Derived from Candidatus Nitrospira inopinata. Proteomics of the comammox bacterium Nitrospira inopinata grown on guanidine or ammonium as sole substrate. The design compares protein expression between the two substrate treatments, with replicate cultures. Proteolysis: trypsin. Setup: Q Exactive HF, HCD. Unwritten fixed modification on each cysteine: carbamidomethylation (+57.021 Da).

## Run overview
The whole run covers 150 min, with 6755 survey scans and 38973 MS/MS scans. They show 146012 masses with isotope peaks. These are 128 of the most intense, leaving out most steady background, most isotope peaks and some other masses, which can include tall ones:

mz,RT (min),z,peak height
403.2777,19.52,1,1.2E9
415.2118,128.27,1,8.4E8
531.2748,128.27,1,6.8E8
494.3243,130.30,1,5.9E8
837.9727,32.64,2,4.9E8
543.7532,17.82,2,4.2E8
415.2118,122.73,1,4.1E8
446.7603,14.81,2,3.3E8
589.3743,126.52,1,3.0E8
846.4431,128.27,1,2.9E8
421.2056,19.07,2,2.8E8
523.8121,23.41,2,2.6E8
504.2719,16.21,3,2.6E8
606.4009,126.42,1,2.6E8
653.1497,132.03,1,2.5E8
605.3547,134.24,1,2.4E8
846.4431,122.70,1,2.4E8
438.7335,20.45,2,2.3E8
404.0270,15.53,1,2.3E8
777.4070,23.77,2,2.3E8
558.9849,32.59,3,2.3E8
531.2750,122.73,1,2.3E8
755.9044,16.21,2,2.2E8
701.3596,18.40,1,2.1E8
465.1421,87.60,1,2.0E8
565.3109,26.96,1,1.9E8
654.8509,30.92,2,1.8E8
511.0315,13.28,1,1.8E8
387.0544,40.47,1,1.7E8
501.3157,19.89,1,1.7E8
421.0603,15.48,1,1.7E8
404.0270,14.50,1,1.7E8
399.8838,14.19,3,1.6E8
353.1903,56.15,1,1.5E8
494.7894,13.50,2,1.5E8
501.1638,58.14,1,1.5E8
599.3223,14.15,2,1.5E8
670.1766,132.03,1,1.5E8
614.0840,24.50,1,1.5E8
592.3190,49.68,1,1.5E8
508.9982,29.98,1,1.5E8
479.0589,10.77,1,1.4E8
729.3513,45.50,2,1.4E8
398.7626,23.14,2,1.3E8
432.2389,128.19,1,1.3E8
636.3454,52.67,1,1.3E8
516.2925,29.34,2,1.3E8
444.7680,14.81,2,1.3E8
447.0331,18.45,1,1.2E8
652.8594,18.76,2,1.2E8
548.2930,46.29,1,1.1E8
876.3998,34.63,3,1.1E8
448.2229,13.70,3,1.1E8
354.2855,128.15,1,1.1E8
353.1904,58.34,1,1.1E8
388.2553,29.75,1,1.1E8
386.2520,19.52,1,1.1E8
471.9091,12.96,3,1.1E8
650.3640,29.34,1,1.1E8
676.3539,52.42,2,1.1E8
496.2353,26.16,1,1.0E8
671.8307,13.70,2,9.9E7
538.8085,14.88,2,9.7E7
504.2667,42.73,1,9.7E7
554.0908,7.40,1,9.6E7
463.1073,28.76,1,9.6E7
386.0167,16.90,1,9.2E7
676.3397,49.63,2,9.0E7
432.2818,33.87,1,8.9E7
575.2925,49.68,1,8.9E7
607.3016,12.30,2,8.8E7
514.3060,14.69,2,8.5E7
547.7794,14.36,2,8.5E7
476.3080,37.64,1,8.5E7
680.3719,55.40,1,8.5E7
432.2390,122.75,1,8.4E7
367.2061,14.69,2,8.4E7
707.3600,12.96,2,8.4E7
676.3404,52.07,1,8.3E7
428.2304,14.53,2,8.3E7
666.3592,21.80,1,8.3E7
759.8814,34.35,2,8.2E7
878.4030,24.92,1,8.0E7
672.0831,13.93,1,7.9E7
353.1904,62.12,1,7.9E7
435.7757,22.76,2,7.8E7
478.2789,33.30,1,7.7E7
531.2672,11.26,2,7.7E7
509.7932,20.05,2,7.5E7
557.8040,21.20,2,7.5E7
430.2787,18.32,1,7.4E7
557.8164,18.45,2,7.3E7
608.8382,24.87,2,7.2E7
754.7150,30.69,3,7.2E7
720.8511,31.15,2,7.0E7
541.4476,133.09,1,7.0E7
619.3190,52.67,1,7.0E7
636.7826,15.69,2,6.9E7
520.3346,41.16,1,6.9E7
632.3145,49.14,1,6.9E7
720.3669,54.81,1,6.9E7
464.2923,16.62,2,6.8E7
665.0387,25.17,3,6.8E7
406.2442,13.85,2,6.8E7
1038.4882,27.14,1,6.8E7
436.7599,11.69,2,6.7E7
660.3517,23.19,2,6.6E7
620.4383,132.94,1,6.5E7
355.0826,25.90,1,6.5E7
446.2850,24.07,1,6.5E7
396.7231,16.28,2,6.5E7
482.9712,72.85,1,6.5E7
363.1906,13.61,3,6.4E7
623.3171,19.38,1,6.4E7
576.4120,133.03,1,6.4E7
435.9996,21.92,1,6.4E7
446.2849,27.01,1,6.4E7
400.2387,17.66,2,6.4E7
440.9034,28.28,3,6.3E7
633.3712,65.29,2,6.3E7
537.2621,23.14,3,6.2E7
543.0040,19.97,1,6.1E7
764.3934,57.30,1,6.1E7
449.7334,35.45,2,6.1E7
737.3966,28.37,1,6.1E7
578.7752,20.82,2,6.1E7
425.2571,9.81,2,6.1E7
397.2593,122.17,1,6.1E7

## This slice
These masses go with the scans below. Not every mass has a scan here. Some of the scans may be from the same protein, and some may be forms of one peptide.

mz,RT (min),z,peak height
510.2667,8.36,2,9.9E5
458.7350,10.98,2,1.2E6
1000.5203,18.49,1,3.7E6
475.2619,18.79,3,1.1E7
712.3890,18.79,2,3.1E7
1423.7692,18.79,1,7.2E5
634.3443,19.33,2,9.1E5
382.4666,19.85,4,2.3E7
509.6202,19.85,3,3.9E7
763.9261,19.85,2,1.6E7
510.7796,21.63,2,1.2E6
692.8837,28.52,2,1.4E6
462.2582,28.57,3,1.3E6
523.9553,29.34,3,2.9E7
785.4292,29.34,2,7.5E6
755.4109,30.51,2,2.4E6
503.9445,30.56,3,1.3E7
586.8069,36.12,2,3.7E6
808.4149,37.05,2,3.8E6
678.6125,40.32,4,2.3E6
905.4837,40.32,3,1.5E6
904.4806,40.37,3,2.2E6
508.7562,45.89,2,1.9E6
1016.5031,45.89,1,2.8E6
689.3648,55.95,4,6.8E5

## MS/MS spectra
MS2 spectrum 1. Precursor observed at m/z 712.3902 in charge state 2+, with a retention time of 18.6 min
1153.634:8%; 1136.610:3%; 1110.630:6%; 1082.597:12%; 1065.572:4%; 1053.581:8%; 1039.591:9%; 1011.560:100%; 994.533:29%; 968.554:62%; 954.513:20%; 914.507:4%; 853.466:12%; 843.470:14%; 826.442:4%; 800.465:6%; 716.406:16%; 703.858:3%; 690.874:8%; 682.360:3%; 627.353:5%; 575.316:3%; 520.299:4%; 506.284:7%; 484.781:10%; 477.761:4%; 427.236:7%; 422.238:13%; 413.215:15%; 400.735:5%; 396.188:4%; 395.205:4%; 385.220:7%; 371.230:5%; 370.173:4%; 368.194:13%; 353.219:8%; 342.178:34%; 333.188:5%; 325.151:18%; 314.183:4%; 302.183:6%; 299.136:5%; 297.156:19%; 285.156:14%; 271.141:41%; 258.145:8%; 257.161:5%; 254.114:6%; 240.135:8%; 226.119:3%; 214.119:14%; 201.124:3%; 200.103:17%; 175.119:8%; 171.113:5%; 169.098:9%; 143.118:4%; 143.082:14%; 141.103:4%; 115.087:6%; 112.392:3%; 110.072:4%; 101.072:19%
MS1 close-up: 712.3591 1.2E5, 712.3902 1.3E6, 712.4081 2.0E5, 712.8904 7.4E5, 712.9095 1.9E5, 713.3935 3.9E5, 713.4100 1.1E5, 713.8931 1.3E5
Call: AAQAAPAPK(+43.01)LESAR
Confidence: 90%
Next best: none
Identified fragments:
- 175.119: y1
- 333.188: y3
- 575.316: y5
- 843.470: y7
- 422.238: y7^2
- 914.507: y8
- 1011.560: y9
- 506.284: y9^2
- 1082.597: y10
- 1153.634: y11
- 143.082: b2
- 271.141: b3
- 342.178: b4
- 413.215: b5
- 826.442: y7-NH3
- 994.533: y9-NH3
- 1065.572: y10-NH3
- 1136.610: y11-NH3
- 254.114: b3-NH3
- 325.151: b4-NH3
- 395.205: b5-H2O
- 396.188: b5-NH3
- 115.087: a2
- 314.183: a4
- 385.220: a5
- 141.103: internal AP-CO
- 169.098: internal AP
- 200.103: internal AQ
- 240.135: internal AAP
- 368.194: internal QAAP
- 101.072: immonium Q

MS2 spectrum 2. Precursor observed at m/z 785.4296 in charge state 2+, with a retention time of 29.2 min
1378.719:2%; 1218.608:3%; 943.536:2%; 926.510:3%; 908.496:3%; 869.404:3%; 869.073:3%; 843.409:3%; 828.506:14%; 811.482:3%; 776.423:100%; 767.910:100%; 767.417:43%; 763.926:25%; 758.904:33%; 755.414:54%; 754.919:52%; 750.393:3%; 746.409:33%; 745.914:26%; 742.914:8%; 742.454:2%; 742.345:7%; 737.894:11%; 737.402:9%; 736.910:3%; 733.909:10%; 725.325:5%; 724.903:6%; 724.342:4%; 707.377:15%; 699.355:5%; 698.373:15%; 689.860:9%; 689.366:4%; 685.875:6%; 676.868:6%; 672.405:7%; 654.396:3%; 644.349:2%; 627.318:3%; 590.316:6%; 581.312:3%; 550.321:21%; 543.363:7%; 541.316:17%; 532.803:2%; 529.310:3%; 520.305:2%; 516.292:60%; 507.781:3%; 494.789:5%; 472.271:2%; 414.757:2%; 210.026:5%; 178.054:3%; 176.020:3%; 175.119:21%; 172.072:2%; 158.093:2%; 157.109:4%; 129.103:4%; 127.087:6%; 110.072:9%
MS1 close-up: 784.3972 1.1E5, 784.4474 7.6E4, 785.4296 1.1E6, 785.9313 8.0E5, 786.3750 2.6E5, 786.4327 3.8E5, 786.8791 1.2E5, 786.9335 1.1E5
Call: (+43.01)-QLADRDRELAALR
Confidence: 85%
Next best: another sequence or form (prob. 15%)
Identified fragments:
- 175.119: y1
- 543.363: y5
- 672.405: y6
- 828.506: y7
- 414.757: y7^2
- 943.536: y8
- 472.271: y8^2
- 550.321: y9^2
- 172.072: b1
- 627.318: b5
- 742.345: b6
- 698.373: b12^2
- 157.109: y1-H2O
- 158.093: y1-NH3
- 654.396: y6-H2O
- 811.482: y7-NH3
- 926.510: y8-NH3
- 541.316: y9-H2O^2
- 724.342: b6-H2O
- 725.325: b6-NH3
- 1378.719: b12-NH3
- 689.366: b12-H2O^2
- 689.860: b12-NH3^2
- 776.423: p-H2O^2

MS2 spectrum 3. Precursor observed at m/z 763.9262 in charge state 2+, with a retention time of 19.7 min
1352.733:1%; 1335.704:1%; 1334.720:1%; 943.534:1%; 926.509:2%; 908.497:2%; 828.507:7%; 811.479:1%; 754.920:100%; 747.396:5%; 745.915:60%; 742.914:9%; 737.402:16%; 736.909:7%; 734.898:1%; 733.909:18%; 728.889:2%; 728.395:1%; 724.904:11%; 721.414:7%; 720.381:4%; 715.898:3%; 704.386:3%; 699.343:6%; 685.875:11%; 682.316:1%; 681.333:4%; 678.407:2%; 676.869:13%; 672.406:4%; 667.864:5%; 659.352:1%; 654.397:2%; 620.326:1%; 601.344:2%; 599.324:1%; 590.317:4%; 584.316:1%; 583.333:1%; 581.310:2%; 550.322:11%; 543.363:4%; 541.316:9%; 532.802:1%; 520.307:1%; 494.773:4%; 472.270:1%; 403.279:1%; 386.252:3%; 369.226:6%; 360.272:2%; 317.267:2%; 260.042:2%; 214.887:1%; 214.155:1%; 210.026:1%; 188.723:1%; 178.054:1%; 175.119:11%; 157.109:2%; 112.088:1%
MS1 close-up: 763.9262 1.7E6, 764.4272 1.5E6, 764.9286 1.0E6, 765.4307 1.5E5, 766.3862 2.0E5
Compared with scan 2, the neutral mass is about 43.01 Da lighter. The peaks in common include that scan's y1, y5, y6, y7, y8, y8^2 and y9^2. Moved by the same mass, divided by the ion's charge: scan 2's b5 to 584.316, b6 to 699.343, b12^2 to 676.869.
Call: QLADRDRELAALR
Confidence: 99%
Next best: none
Identified fragments:
- 175.119: y1
- 543.363: y5
- 672.406: y6
- 828.507: y7
- 943.534: y8
- 472.270: y8^2
- 550.322: y9^2
- 584.316: b5
- 699.343: b6
- 620.326: b11^2
- 1352.733: b12
- 676.869: b12^2
- 157.109: y1-H2O
- 654.397: y6-H2O
- 811.479: y7-NH3
- 926.509: y8-NH3
- 541.316: y9-H2O^2
- 599.324: y10-NH3^2
- 681.333: b6-H2O
- 682.316: b6-NH3
- 1334.720: b12-H2O
- 1335.704: b12-NH3
- 667.864: b12-H2O^2
- 214.155: a2
- 754.920: p-H2O^2
- 112.088: immonium R-NH3

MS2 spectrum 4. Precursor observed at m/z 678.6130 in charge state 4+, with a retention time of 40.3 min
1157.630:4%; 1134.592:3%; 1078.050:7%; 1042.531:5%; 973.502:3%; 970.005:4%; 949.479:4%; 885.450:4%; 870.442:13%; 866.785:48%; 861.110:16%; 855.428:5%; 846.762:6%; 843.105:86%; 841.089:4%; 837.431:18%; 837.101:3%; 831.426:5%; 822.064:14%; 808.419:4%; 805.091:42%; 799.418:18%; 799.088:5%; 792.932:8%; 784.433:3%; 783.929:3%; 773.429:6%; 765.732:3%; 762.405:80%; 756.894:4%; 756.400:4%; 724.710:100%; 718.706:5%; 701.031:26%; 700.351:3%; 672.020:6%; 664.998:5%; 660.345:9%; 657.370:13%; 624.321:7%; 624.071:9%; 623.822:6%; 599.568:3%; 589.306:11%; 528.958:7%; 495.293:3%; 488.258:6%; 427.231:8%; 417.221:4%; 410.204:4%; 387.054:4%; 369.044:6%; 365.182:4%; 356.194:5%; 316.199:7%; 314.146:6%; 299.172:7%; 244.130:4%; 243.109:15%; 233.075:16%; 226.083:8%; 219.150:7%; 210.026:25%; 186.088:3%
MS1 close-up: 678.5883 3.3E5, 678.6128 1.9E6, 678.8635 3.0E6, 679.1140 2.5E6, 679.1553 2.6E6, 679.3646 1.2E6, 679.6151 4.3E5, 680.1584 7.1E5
Call: LANQLASVQSDRDRLAAELATANQR
Confidence: 99%
Next best: none
Identified fragments:
- 417.221: y3
- 488.258: y4
- 589.306: y5
- 660.345: y6
- 773.429: y7
- 973.502: y9
- 1157.630: y11
- 657.370: y12^2
- 792.932: y14^2
- 528.958: y14^3
- 672.020: y18^3
- 701.031: y19^3
- 724.710: y20^3
- 762.405: y21^3
- 805.091: y22^3
- 843.105: y23^3
- 866.785: y24^3
- 299.172: b3
- 427.231: b4
- 970.005: b18^2
- 756.400: y7-NH3
- 885.450: y8-NH3
- 783.929: y14-H2O^2
- 949.479: y17-NH3^2
- 1042.531: y19-NH3^2
- 1078.050: y20-NH3^2
- 1134.592: y21-NH3^2
- 410.204: b4-NH3
- 186.088: internal AN
- 243.109: internal NQ
- 244.130: internal ATA
- 314.146: internal ANQ
- 356.194: internal NQL
- 784.433: y14-H2O^2 M+1

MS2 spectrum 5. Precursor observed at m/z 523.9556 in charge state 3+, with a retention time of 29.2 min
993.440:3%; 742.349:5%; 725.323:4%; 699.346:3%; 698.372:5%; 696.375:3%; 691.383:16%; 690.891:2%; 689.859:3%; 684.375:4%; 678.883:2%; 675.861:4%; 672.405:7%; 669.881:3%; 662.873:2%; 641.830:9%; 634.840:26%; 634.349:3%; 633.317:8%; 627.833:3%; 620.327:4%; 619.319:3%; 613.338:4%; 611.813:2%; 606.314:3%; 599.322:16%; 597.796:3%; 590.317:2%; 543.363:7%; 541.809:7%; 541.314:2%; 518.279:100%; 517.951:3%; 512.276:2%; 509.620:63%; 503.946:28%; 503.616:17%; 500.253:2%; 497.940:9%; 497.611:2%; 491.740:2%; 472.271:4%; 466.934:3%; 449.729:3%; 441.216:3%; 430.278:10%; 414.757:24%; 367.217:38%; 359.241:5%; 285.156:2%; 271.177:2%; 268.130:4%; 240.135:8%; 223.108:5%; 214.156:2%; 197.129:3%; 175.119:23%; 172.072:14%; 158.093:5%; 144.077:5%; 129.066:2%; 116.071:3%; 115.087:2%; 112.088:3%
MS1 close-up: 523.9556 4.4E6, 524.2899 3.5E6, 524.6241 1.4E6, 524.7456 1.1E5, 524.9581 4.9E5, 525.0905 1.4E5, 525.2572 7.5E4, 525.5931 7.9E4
Same neutral mass as scan 2, at another charge and at about the same time. Shared peaks include scan 2's b1, b6, b12^2, y1, y5, y6, y7^2 and y8^2.
Call: (+43.01)-QLADRDRELAALR
Confidence: 85%
Next best: another sequence or form (prob. 15%)
Identified fragments:
- 175.119: y1
- 359.241: y3
- 430.278: y4
- 543.363: y5
- 672.405: y6
- 414.757: y7^2
- 472.271: y8^2
- 466.934: y12^3
- 172.072: b1
- 285.156: b2
- 742.349: b6
- 449.729: b7^2
- 606.314: b10^2
- 641.830: b11^2
- 698.372: b12^2
- 158.093: y1-NH3
- 271.177: y2-NH3
- 541.314: y9-H2O^2
- 541.809: y9-NH3^2
- 599.322: y10-NH3^2
- 634.349: y11-H2O^2
- 634.840: y11-NH3^2
- 690.891: y12-H2O^2
- 691.383: y12-NH3^2
- 268.130: b2-NH3
- 725.323: b6-NH3
- 441.216: b7-NH3^2
- 597.796: b10-NH3^2
- 633.317: b11-NH3^2
- 689.859: b12-NH3^2
- 144.077: a1
- 517.951: p-H2O^3
- 518.279: p-NH3^3
- 112.088: immonium R-NH3

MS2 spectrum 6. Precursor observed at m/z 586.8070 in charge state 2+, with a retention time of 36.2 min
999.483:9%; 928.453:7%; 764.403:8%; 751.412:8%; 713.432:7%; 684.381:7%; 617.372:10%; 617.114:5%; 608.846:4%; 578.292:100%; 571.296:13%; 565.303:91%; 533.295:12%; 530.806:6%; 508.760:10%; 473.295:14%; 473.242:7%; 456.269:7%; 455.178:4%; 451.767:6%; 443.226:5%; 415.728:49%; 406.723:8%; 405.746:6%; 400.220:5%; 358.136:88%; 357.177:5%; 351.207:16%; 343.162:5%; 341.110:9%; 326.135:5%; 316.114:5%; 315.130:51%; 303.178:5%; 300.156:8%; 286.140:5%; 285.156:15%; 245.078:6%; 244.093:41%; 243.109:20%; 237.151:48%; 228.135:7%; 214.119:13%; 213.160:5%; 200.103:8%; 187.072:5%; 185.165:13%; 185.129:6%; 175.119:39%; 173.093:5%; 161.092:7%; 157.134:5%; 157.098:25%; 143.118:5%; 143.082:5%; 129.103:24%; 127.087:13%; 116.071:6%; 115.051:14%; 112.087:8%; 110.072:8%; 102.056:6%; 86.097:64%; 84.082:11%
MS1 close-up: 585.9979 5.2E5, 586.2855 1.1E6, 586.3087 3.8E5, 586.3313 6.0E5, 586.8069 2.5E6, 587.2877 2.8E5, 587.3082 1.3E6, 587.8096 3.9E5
Call: (+43.01)-LADELDAARR
Confidence: 80%
Next best: another sequence or form (prob. 20%)
Identified fragments:
- 175.119: y1
- 473.295: y4
- 351.207: y6^2
- 415.728: y7^2
- 473.242: y8^2
- 508.760: y9^2
- 157.098: b1
- 228.135: b2
- 343.162: b3
- 456.269: y4-NH3
- 571.296: y5-NH3
- 684.381: y6-NH3
- 406.723: y7-H2O^2
- 928.453: y8-NH3
- 999.483: y9-NH3
- 129.103: a1
- 578.292: p-NH3^2
- 300.156: internal LDA
- 316.114: internal ADE
- 86.097: immonium L/I
- 102.056: immonium E
- 112.087: immonium R-NH3

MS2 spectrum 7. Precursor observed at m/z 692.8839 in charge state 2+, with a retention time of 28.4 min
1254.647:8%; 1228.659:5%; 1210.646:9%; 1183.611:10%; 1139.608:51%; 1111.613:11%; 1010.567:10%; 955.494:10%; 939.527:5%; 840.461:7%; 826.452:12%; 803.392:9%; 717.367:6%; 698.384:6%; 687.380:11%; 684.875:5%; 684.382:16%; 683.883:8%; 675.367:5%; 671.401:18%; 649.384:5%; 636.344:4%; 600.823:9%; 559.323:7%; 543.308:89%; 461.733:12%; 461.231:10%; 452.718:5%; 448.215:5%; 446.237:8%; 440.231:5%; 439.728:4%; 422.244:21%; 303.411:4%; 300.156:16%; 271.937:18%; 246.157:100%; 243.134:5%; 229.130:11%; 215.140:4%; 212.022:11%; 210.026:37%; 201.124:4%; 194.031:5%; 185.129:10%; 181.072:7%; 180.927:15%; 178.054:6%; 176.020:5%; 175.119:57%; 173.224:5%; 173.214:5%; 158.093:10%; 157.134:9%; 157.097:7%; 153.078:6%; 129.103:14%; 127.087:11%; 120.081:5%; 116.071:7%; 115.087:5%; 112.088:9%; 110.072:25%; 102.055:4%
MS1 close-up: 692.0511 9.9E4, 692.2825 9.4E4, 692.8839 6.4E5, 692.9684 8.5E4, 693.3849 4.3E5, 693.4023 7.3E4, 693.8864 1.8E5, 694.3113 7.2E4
Call: IADLERQLAEAR
Confidence: 99%
Next best: none
Identified fragments:
- 175.119: y1
- 246.157: y2
- 446.237: y4
- 559.323: y5
- 687.380: y6
- 422.244: y7^2
- 543.308: y9^2
- 600.823: y10^2
- 636.344: y11^2
- 185.129: b2
- 300.156: b3
- 698.384: b6
- 939.527: b8
- 1010.567: b9
- 1139.608: b10
- 1210.646: b11
- 158.093: y1-NH3
- 229.130: y2-NH3
- 955.494: y8-NH3
- 1183.611: y10-NH3
- 1254.647: y11-NH3
- 157.134: a2
- 1111.613: a10
- 683.883: p-H2O^2
- 215.140: internal LE-CO
- 243.134: internal LE
- 102.055: immonium E
- 112.088: immonium R-NH3

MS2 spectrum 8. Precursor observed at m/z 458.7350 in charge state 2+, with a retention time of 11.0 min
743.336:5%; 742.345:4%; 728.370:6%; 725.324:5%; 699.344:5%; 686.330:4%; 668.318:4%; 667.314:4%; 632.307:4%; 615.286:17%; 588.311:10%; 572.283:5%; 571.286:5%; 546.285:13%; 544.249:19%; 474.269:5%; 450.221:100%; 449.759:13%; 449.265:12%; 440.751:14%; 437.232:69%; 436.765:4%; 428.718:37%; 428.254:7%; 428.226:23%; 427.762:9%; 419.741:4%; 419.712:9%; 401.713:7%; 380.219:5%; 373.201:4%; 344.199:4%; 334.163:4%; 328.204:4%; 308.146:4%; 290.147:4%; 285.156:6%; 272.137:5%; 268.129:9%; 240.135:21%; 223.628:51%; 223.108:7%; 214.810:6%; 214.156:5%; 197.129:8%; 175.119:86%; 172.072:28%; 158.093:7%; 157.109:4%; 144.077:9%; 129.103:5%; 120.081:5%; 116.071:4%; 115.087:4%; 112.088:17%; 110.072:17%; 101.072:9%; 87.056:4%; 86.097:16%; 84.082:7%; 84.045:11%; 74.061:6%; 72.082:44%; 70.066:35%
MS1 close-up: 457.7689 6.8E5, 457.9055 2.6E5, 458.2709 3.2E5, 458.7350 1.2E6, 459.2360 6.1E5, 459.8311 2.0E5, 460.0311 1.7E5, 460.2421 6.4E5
Against scan 2, the neutral mass is about 653.39 Da lighter. Shared peaks include scan 2's b1, b6 and y1. Moved by the same mass: that scan's y8 to 290.147 (y2 here).
Call: (+43.01)-QLADRDR
Confidence: 90%
Next best: none
Identified fragments:
- 175.119: y1
- 290.147: y2
- 632.307: y5
- 373.201: y6^2
- 172.072: b1
- 285.156: b2
- 742.345: b6
- 157.109: y1-H2O
- 158.093: y1-NH3
- 272.137: y2-H2O
- 544.249: y4-NH3
- 615.286: y5-NH3
- 308.146: y5-NH3^2
- 728.370: y6-NH3
- 268.129: b2-NH3
- 725.324: b6-NH3
- 144.077: a1
- 450.221: p-NH3^2
- 84.045: immonium Q-NH3
- 86.097: immonium L/I
- 101.072: immonium Q
- 112.088: immonium R-NH3

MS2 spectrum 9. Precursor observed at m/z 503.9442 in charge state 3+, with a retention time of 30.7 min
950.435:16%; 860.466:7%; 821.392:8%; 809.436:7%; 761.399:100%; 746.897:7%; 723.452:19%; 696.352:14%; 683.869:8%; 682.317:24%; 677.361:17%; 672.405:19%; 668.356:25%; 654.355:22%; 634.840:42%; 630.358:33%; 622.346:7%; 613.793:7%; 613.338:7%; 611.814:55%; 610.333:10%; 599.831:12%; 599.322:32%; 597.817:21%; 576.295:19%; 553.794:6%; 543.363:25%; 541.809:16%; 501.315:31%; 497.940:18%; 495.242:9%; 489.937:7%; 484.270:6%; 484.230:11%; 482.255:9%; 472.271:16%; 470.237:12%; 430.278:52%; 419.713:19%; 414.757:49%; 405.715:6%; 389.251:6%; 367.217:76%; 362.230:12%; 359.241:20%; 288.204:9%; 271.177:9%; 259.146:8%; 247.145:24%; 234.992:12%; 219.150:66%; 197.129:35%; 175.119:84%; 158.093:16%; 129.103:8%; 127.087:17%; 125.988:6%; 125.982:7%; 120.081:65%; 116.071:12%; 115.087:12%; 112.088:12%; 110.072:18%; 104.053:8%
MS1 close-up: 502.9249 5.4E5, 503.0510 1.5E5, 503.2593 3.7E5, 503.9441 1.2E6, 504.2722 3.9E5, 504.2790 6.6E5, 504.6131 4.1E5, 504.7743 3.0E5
Relative to scan 3, the neutral mass is about 17.03 Da lighter. Recurring here: scan 3's y1, y5, y6 and y8^2. Moved by the same mass, divided by the ion's charge: scan 3's b6 to 682.317, b11^2 to 611.814, b12^2 to 668.356.
Call: (-17.03)-QLADRDRELAALR
Confidence: 99%
Next best: none
Identified fragments:
- 175.119: y1
- 288.204: y2
- 359.241: y3
- 430.278: y4
- 543.363: y5
- 672.405: y6
- 414.757: y7^2
- 472.271: y8^2
- 682.317: b6
- 419.713: b7^2
- 484.230: b8^2
- 576.295: b10^2
- 611.814: b11^2
- 668.356: b12^2
- 158.093: y1-NH3
- 271.177: y2-NH3
- 541.809: y9-NH3^2
- 599.322: y10-NH3^2
- 634.840: y11-NH3^2
- 821.392: b7-NH3
- 950.435: b8-NH3
- 197.129: a2
- 497.940: p-H2O^3
- 112.088: immonium R-NH3

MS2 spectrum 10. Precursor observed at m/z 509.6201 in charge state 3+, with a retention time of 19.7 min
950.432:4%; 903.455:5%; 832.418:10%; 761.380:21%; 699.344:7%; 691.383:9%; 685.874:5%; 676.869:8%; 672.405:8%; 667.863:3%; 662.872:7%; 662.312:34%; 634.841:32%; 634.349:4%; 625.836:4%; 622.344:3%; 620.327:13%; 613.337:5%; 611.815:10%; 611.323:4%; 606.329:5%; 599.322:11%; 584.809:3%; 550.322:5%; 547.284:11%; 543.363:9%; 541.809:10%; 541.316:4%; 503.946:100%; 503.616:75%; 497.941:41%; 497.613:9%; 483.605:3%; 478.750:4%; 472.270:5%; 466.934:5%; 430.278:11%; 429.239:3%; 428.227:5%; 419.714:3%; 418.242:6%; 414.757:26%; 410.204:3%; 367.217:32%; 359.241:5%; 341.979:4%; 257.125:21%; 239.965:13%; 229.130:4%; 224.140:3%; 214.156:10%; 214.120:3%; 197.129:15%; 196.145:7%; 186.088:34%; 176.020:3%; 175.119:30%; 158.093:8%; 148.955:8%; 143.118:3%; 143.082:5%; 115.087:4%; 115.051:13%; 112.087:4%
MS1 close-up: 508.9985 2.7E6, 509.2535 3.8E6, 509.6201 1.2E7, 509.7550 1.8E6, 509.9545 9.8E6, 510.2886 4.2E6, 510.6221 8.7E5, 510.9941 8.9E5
The same neutral mass as scan 3, in a different charge state and at about the same time. The peaks in common include scan 3's b6, b11^2, b12^2, y1, y5, y6, y8^2 and y9^2.
Call: QLADRDRELAALR
Confidence: 99%
Next best: none
Identified fragments:
- 175.119: y1
- 359.241: y3
- 430.278: y4
- 543.363: y5
- 672.405: y6
- 414.757: y7^2
- 472.270: y8^2
- 550.322: y9^2
- 429.239: y11^3
- 466.934: y12^3
- 699.344: b6
- 428.227: b7^2
- 584.809: b10^2
- 620.327: b11^2
- 676.869: b12^2
- 158.093: y1-NH3
- 541.316: y9-H2O^2
- 541.809: y9-NH3^2
- 599.322: y10-NH3^2
- 634.349: y11-H2O^2
- 634.841: y11-NH3^2
- 691.383: y12-NH3^2
- 224.140: b2-H2O
- 410.204: b4-H2O
- 419.714: b7-NH3^2
- 611.323: b11-H2O^2
- 611.815: b11-NH3^2
- 667.863: b12-H2O^2
- 214.156: a2
- 503.616: p-H2O^3
- 503.946: p-NH3^3
- 115.087: internal AA-CO
- 143.082: internal AA
- 112.087: immonium R-NH3

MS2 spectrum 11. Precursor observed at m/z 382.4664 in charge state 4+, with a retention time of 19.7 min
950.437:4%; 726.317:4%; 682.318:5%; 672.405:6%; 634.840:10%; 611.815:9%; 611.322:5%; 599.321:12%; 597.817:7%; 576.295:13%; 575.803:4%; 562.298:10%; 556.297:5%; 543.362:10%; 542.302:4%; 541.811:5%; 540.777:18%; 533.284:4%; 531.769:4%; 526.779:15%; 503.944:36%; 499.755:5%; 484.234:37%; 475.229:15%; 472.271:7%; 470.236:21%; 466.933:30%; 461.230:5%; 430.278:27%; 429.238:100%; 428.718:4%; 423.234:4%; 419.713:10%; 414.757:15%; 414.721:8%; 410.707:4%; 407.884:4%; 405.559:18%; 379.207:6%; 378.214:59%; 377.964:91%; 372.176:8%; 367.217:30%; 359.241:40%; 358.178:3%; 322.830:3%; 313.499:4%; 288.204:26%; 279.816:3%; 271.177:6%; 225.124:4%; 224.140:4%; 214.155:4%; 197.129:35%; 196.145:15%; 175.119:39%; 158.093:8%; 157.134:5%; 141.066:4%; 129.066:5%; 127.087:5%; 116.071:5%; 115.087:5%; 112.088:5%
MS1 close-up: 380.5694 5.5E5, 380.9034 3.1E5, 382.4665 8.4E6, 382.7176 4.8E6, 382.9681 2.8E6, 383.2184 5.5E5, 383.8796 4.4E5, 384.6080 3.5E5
Same neutral mass as scan 3, in a different charge state and at about the same time. Shared peaks include that scan's y1, y5, y6 and y8^2.
Call: QLADRDRELAALR
Confidence: 99%
Next best: none
Identified fragments:
- 175.119: y1
- 288.204: y2
- 359.241: y3
- 430.278: y4
- 543.362: y5
- 672.405: y6
- 414.757: y7^2
- 472.271: y8^2
- 367.217: y9^3
- 405.559: y10^3
- 429.238: y11^3
- 466.933: y12^3
- 158.093: y1-NH3
- 271.177: y2-NH3
- 541.811: y9-NH3^2
- 599.321: y10-NH3^2
- 634.840: y11-NH3^2
- 224.140: b2-H2O
- 225.124: b2-NH3
- 682.318: b6-NH3
- 419.713: b7-NH3^2
- 484.234: b8-NH3^2
- 540.777: b9-NH3^2
- 575.803: b10-H2O^2
- 576.295: b10-NH3^2
- 611.322: b11-H2O^2
- 611.815: b11-NH3^2
- 214.155: a2
- 377.964: p-H2O^4
- 378.214: p-NH3^4
- 112.088: immonium R-NH3

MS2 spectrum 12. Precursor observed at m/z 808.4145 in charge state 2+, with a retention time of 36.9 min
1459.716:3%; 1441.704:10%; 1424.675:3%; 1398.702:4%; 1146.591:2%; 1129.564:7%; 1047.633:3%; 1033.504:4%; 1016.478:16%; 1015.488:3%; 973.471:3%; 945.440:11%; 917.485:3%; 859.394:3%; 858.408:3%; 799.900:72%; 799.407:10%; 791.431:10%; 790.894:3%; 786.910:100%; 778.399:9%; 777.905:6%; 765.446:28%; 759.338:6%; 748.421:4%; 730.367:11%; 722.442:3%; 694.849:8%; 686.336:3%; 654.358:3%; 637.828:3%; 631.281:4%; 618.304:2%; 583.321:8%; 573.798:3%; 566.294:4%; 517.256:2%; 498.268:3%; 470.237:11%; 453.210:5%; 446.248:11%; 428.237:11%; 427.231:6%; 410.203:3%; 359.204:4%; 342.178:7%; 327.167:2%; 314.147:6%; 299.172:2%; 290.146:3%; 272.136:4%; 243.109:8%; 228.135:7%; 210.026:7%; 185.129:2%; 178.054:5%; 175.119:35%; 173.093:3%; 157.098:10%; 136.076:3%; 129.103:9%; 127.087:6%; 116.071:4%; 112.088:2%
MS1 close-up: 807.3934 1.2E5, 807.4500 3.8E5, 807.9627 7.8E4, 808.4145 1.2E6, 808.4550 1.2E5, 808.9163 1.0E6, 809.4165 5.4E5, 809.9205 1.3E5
Call: (+43.01)-LANQLASVQSDRDR
Confidence: 85%
Next best: another sequence or form (prob. 15%)
Identified fragments:
- 175.119: y1
- 290.146: y2
- 446.248: y3
- 1033.504: y9
- 517.256: y9^2
- 1146.591: y10
- 573.798: y10^2
- 637.828: y11^2
- 694.849: y12^2
- 1459.716: y13
- 730.367: y13^2
- 157.098: b1
- 228.135: b2
- 342.178: b3
- 470.237: b4
- 583.321: b5
- 654.358: b6
- 1441.704: b13
- 272.136: y2-H2O
- 428.237: y3-H2O
- 631.281: y5-NH3
- 759.338: y6-NH3
- 858.408: y7-NH3
- 945.440: y8-NH3
- 1015.488: y9-H2O
- 1016.478: y9-NH3
- 1129.564: y10-NH3
- 686.336: y12-NH3^2
- 453.210: b4-NH3
- 566.294: b5-NH3
- 1424.675: b13-NH3
- 129.103: a1
- 799.407: p-H2O^2
- 799.900: p-NH3^2
- 185.129: internal LA
- 243.109: internal NQ
- 314.147: internal ANQ
- 427.231: internal ANQL
- 112.088: immonium R-NH3

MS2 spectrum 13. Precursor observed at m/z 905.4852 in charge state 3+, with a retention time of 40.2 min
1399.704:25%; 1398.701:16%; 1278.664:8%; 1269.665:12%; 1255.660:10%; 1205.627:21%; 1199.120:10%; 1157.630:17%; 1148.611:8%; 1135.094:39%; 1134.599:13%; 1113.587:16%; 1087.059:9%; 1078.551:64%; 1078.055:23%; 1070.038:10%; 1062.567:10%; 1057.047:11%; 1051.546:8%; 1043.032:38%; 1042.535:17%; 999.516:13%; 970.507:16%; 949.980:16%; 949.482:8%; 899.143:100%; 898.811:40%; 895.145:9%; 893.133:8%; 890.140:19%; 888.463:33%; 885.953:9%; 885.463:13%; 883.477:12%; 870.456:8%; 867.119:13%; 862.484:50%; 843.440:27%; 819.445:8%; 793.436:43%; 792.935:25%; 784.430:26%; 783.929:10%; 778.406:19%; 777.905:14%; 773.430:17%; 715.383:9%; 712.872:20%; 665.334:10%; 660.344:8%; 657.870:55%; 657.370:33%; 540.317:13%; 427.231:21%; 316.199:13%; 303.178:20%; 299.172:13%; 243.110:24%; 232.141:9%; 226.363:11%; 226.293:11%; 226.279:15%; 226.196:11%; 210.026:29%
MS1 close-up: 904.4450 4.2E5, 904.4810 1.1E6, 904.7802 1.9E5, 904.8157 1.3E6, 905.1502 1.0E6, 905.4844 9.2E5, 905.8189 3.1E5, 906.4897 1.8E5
Call: LANQLASVQ(+0.98)SDRDRLAAELATANQR as its M+2 isotope
Confidence: 70%
Next best: LANQLASVQSDRDRLAAELATANQR as its M+3 isotope (prob. 15%)
Deamidation and a 13C precursor both add about 1 Da.
Identified fragments, taking the likeliest candidate:
- 303.178: y2
- 660.344: y6
- 773.430: y7
- 1157.630: y11
- 657.370: y12^2
- 792.935: y14^2
- 1051.546: y19^2
- 1087.059: y20^2
- 843.440: y23^3
- 867.119: y24^3
- 299.172: b3
- 427.231: b4
- 540.317: b5
- 1399.704: b13
- 778.406: b14^2
- 870.456: b16^2
- 970.507: b18^2
- 1062.567: b20^2
- 1148.611: b22^2
- 1205.627: b23^2
- 1269.665: b24^2
- 783.929: y14-H2O^2
- 784.430: y14-NH3^2
- 885.463: y16-NH3^2
- 949.482: y17-H2O^2
- 949.980: y17-NH3^2
- 999.516: y18-NH3^2
- 1042.535: y19-H2O^2
- 1043.032: y19-NH3^2
- 1078.055: y20-H2O^2
- 1078.551: y20-NH3^2
- 1134.599: y21-H2O^2
- 1135.094: y21-NH3^2
- 1199.120: y22-NH3^2
- 1255.660: y23-H2O^2
- 898.811: p-H2O^3
- 899.143: p-NH3^3
- 243.110: internal NQ
- 657.870: y12^2 M+1
- 793.436: y14^2 M+1

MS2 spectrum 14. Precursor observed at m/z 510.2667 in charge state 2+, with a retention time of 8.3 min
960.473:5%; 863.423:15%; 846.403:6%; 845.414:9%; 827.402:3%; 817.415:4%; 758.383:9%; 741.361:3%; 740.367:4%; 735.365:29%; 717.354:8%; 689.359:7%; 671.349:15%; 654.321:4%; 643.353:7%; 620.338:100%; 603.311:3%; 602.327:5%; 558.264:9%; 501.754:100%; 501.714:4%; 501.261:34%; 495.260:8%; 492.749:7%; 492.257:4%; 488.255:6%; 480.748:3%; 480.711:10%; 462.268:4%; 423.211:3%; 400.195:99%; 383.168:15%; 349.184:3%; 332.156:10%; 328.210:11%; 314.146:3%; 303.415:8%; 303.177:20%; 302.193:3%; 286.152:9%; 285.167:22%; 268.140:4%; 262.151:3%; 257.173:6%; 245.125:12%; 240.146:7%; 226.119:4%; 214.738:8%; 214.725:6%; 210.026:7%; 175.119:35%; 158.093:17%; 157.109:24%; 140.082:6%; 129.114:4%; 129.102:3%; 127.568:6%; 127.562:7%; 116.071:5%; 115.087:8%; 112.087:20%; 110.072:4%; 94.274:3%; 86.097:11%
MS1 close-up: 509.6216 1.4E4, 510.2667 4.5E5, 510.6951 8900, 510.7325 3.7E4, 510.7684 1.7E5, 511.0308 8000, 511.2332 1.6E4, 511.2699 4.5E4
Call: RQN(+0.98)GTLSSR
Confidence: 99%
Next best: none
Identified fragments:
- 175.119: y1
- 262.151: y2
- 349.184: y3
- 462.268: y4
- 620.338: y6
- 735.365: y7
- 863.423: y8
- 285.167: b2
- 400.195: b3
- 558.264: b5
- 671.349: b6
- 758.383: b7
- 845.414: b8
- 423.211: b8^2
- 157.109: y1-H2O
- 158.093: y1-NH3
- 245.125: y2-NH3
- 332.156: y3-NH3
- 602.327: y6-H2O
- 603.311: y6-NH3
- 717.354: y7-H2O
- 846.403: y8-NH3
- 268.140: b2-NH3
- 383.168: b3-NH3
- 654.321: b6-NH3
- 740.367: b7-H2O
- 741.361: b7-NH3
- 827.402: b8-H2O
- 129.114: a1
- 257.173: a2
- 643.353: a6
- 817.415: a8
- 501.261: p-H2O^2
- 501.754: p-NH3^2
- 86.097: immonium L/I
- 112.087: immonium R-NH3

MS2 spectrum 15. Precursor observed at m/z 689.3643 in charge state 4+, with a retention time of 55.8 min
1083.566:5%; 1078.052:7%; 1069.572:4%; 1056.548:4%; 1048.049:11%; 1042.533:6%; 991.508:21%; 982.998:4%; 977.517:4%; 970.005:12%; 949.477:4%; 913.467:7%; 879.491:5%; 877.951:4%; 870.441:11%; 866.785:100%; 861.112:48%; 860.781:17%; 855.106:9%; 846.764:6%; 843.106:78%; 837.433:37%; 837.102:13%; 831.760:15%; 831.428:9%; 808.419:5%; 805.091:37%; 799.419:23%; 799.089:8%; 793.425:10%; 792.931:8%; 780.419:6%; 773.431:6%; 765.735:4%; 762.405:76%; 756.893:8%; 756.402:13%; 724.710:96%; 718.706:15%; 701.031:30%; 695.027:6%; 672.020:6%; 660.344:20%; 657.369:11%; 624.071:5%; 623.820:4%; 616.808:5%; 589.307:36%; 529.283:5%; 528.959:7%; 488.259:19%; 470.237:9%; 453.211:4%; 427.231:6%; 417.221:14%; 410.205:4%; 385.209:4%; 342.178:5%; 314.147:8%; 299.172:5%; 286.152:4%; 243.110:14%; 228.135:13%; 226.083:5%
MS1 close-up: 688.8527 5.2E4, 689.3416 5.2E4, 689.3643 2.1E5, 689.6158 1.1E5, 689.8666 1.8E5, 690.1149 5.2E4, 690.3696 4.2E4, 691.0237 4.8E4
Against scan 4, this peptide measures about 43.01 Da heavier. Shared peaks include that scan's y14^3, y18^3, y19^3, y20^3, y21^3, y22^3, y23^3 and y24^3. Shifted by that mass, divided by the ion's charge: scan 4's b3 to 342.178, b4 to 470.237, b18^2 to 991.508.
Call: (+43.01)-LANQLASVQSDRDRLAAELATANQR
Confidence: 60%
Next best: another sequence or form (prob. 40%)
Identified fragments:
- 417.221: y3
- 488.259: y4
- 589.307: y5
- 660.344: y6
- 773.431: y7
- 657.369: y12^2
- 792.931: y14^2
- 528.959: y14^3
- 672.020: y18^3
- 701.031: y19^3
- 724.710: y20^3
- 762.405: y21^3
- 805.091: y22^3
- 843.106: y23^3
- 866.785: y24^3
- 228.135: b2
- 342.178: b3
- 470.237: b4
- 991.508: b18^2
- 1048.049: b19^2
- 1083.566: b20^2
- 756.402: b21^3
- 860.781: b24^3
- 286.152: y2-NH3
- 949.477: y17-NH3^2
- 1042.533: y19-NH3^2
- 1078.052: y20-NH3^2
- 453.211: b4-NH3
- 982.998: b18-NH3^2
- 243.110: internal NQ
- 314.147: internal ANQ
- 385.209: internal LAAE
- 427.231: internal ANQL
- 793.425: y14^2 M+1
- 861.112: b24^3 M+1

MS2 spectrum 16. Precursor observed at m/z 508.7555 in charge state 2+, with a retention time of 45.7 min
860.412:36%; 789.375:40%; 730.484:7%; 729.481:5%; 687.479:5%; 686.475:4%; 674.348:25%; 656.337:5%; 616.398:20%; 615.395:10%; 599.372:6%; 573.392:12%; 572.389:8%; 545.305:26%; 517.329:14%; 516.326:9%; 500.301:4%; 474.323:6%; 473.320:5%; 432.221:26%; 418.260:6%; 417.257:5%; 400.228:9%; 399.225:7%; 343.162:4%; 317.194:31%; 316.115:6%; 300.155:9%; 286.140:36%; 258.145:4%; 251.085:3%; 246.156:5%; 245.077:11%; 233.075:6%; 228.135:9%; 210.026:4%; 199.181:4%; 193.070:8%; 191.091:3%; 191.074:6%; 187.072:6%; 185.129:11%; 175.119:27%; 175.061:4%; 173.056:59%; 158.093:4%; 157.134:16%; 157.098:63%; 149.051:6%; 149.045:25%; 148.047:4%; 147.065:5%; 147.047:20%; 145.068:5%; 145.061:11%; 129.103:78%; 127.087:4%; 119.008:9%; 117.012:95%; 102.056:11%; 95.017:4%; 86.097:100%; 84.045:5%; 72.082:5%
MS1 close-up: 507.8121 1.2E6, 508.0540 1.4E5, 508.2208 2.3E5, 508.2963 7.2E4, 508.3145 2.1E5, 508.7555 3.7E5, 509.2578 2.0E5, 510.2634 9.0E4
Call: (+43.01)-LADELDAAR
Confidence: 85%
Next best: another sequence or form (prob. 15%)
Identified fragments:
- 175.119: y1
- 246.156: y2
- 317.194: y3
- 432.221: y4
- 545.305: y5
- 674.348: y6
- 789.375: y7
- 860.412: y8
- 157.098: b1
- 228.135: b2
- 343.162: b3
- 158.093: y1-NH3
- 656.337: y6-H2O
- 129.103: a1
- 187.072: internal AD
- 245.077: internal DE
- 300.155: internal LDA
- 316.115: internal ADE
- 84.045: immonium E-H2O
- 86.097: immonium L/I
- 102.056: immonium E

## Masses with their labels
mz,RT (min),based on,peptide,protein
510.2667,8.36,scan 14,RQN(+0.98)GTLSSR,"Putative Outer membrane protein, OmpA/MotB family (A0A0S4L0I5)"
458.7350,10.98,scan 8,(+43.01)-QLADRDR,"Putative Outer membrane protein, OmpA/MotB family (A0A0S4L0I5)"
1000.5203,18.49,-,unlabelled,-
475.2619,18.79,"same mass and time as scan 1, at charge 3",AAQAAPAPK(+43.01)LESAR,"Putative Outer membrane protein, OmpA/MotB family (A0A0S4L0I5)"
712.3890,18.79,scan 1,AAQAAPAPK(+43.01)LESAR,"Putative Outer membrane protein, OmpA/MotB family (A0A0S4L0I5)"
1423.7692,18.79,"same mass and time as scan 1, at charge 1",AAQAAPAPK(+43.01)LESAR,"Putative Outer membrane protein, OmpA/MotB family (A0A0S4L0I5)"
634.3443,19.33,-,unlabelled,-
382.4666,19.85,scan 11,QLADRDRELAALR,"Putative Outer membrane protein, OmpA/MotB family (A0A0S4L0I5)"
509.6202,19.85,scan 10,QLADRDRELAALR,"Putative Outer membrane protein, OmpA/MotB family (A0A0S4L0I5)"
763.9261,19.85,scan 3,QLADRDRELAALR,"Putative Outer membrane protein, OmpA/MotB family (A0A0S4L0I5)"
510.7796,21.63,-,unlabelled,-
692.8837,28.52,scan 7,IADLERQLAEAR,"Putative Outer membrane protein, OmpA/MotB family (A0A0S4L0I5)"
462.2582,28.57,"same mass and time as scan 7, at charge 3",IADLERQLAEAR,"Putative Outer membrane protein, OmpA/MotB family (A0A0S4L0I5)"
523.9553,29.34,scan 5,(+43.01)-QLADRDRELAALR,"Putative Outer membrane protein, OmpA/MotB family (A0A0S4L0I5)"
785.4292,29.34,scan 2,(+43.01)-QLADRDRELAALR,"Putative Outer membrane protein, OmpA/MotB family (A0A0S4L0I5)"
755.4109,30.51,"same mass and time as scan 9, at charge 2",(-17.03)-QLADRDRELAALR,"Putative Outer membrane protein, OmpA/MotB family (A0A0S4L0I5)"
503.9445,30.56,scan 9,(-17.03)-QLADRDRELAALR,"Putative Outer membrane protein, OmpA/MotB family (A0A0S4L0I5)"
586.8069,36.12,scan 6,(+43.01)-LADELDAARR (uncertain),"Putative Outer membrane protein, OmpA/MotB family (A0A0S4L0I5), if the peptide is right"
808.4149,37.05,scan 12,(+43.01)-LANQLASVQSDRDR,"Putative Outer membrane protein, OmpA/MotB family (A0A0S4L0I5)"
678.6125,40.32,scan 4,LANQLASVQSDRDRLAAELATANQR,"Putative Outer membrane protein, OmpA/MotB family (A0A0S4L0I5)"
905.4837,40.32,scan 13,LANQLASVQ(+0.98)SDRDRLAAELATANQR as its M+2 isotope (uncertain),"Putative Outer membrane protein, OmpA/MotB family (A0A0S4L0I5)"
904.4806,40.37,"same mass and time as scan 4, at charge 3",LANQLASVQSDRDRLAAELATANQR,"Putative Outer membrane protein, OmpA/MotB family (A0A0S4L0I5)"
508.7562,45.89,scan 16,(+43.01)-LADELDAAR,"Putative Outer membrane protein, OmpA/MotB family (A0A0S4L0I5)"
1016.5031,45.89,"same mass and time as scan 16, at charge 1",(+43.01)-LADELDAAR,"Putative Outer membrane protein, OmpA/MotB family (A0A0S4L0I5)"
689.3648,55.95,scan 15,(+43.01)-LANQLASVQSDRDRLAAELATANQR (uncertain),"Putative Outer membrane protein, OmpA/MotB family (A0A0S4L0I5), if the peptide is right"

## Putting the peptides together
- Scans 1, 2, 3, 4, 5, 7, 8, 9, 10, 11, 12, 13, 14 and 16: 8 peptides of Putative Outer membrane protein, OmpA/MotB family (NITINOP_3176, A0A0S4L0I5, Candidatus Nitrospira). These scans cover residues 68-85, 92-104 and 113-163 of its 304 residues. Scans 6 and 15 may belong here too.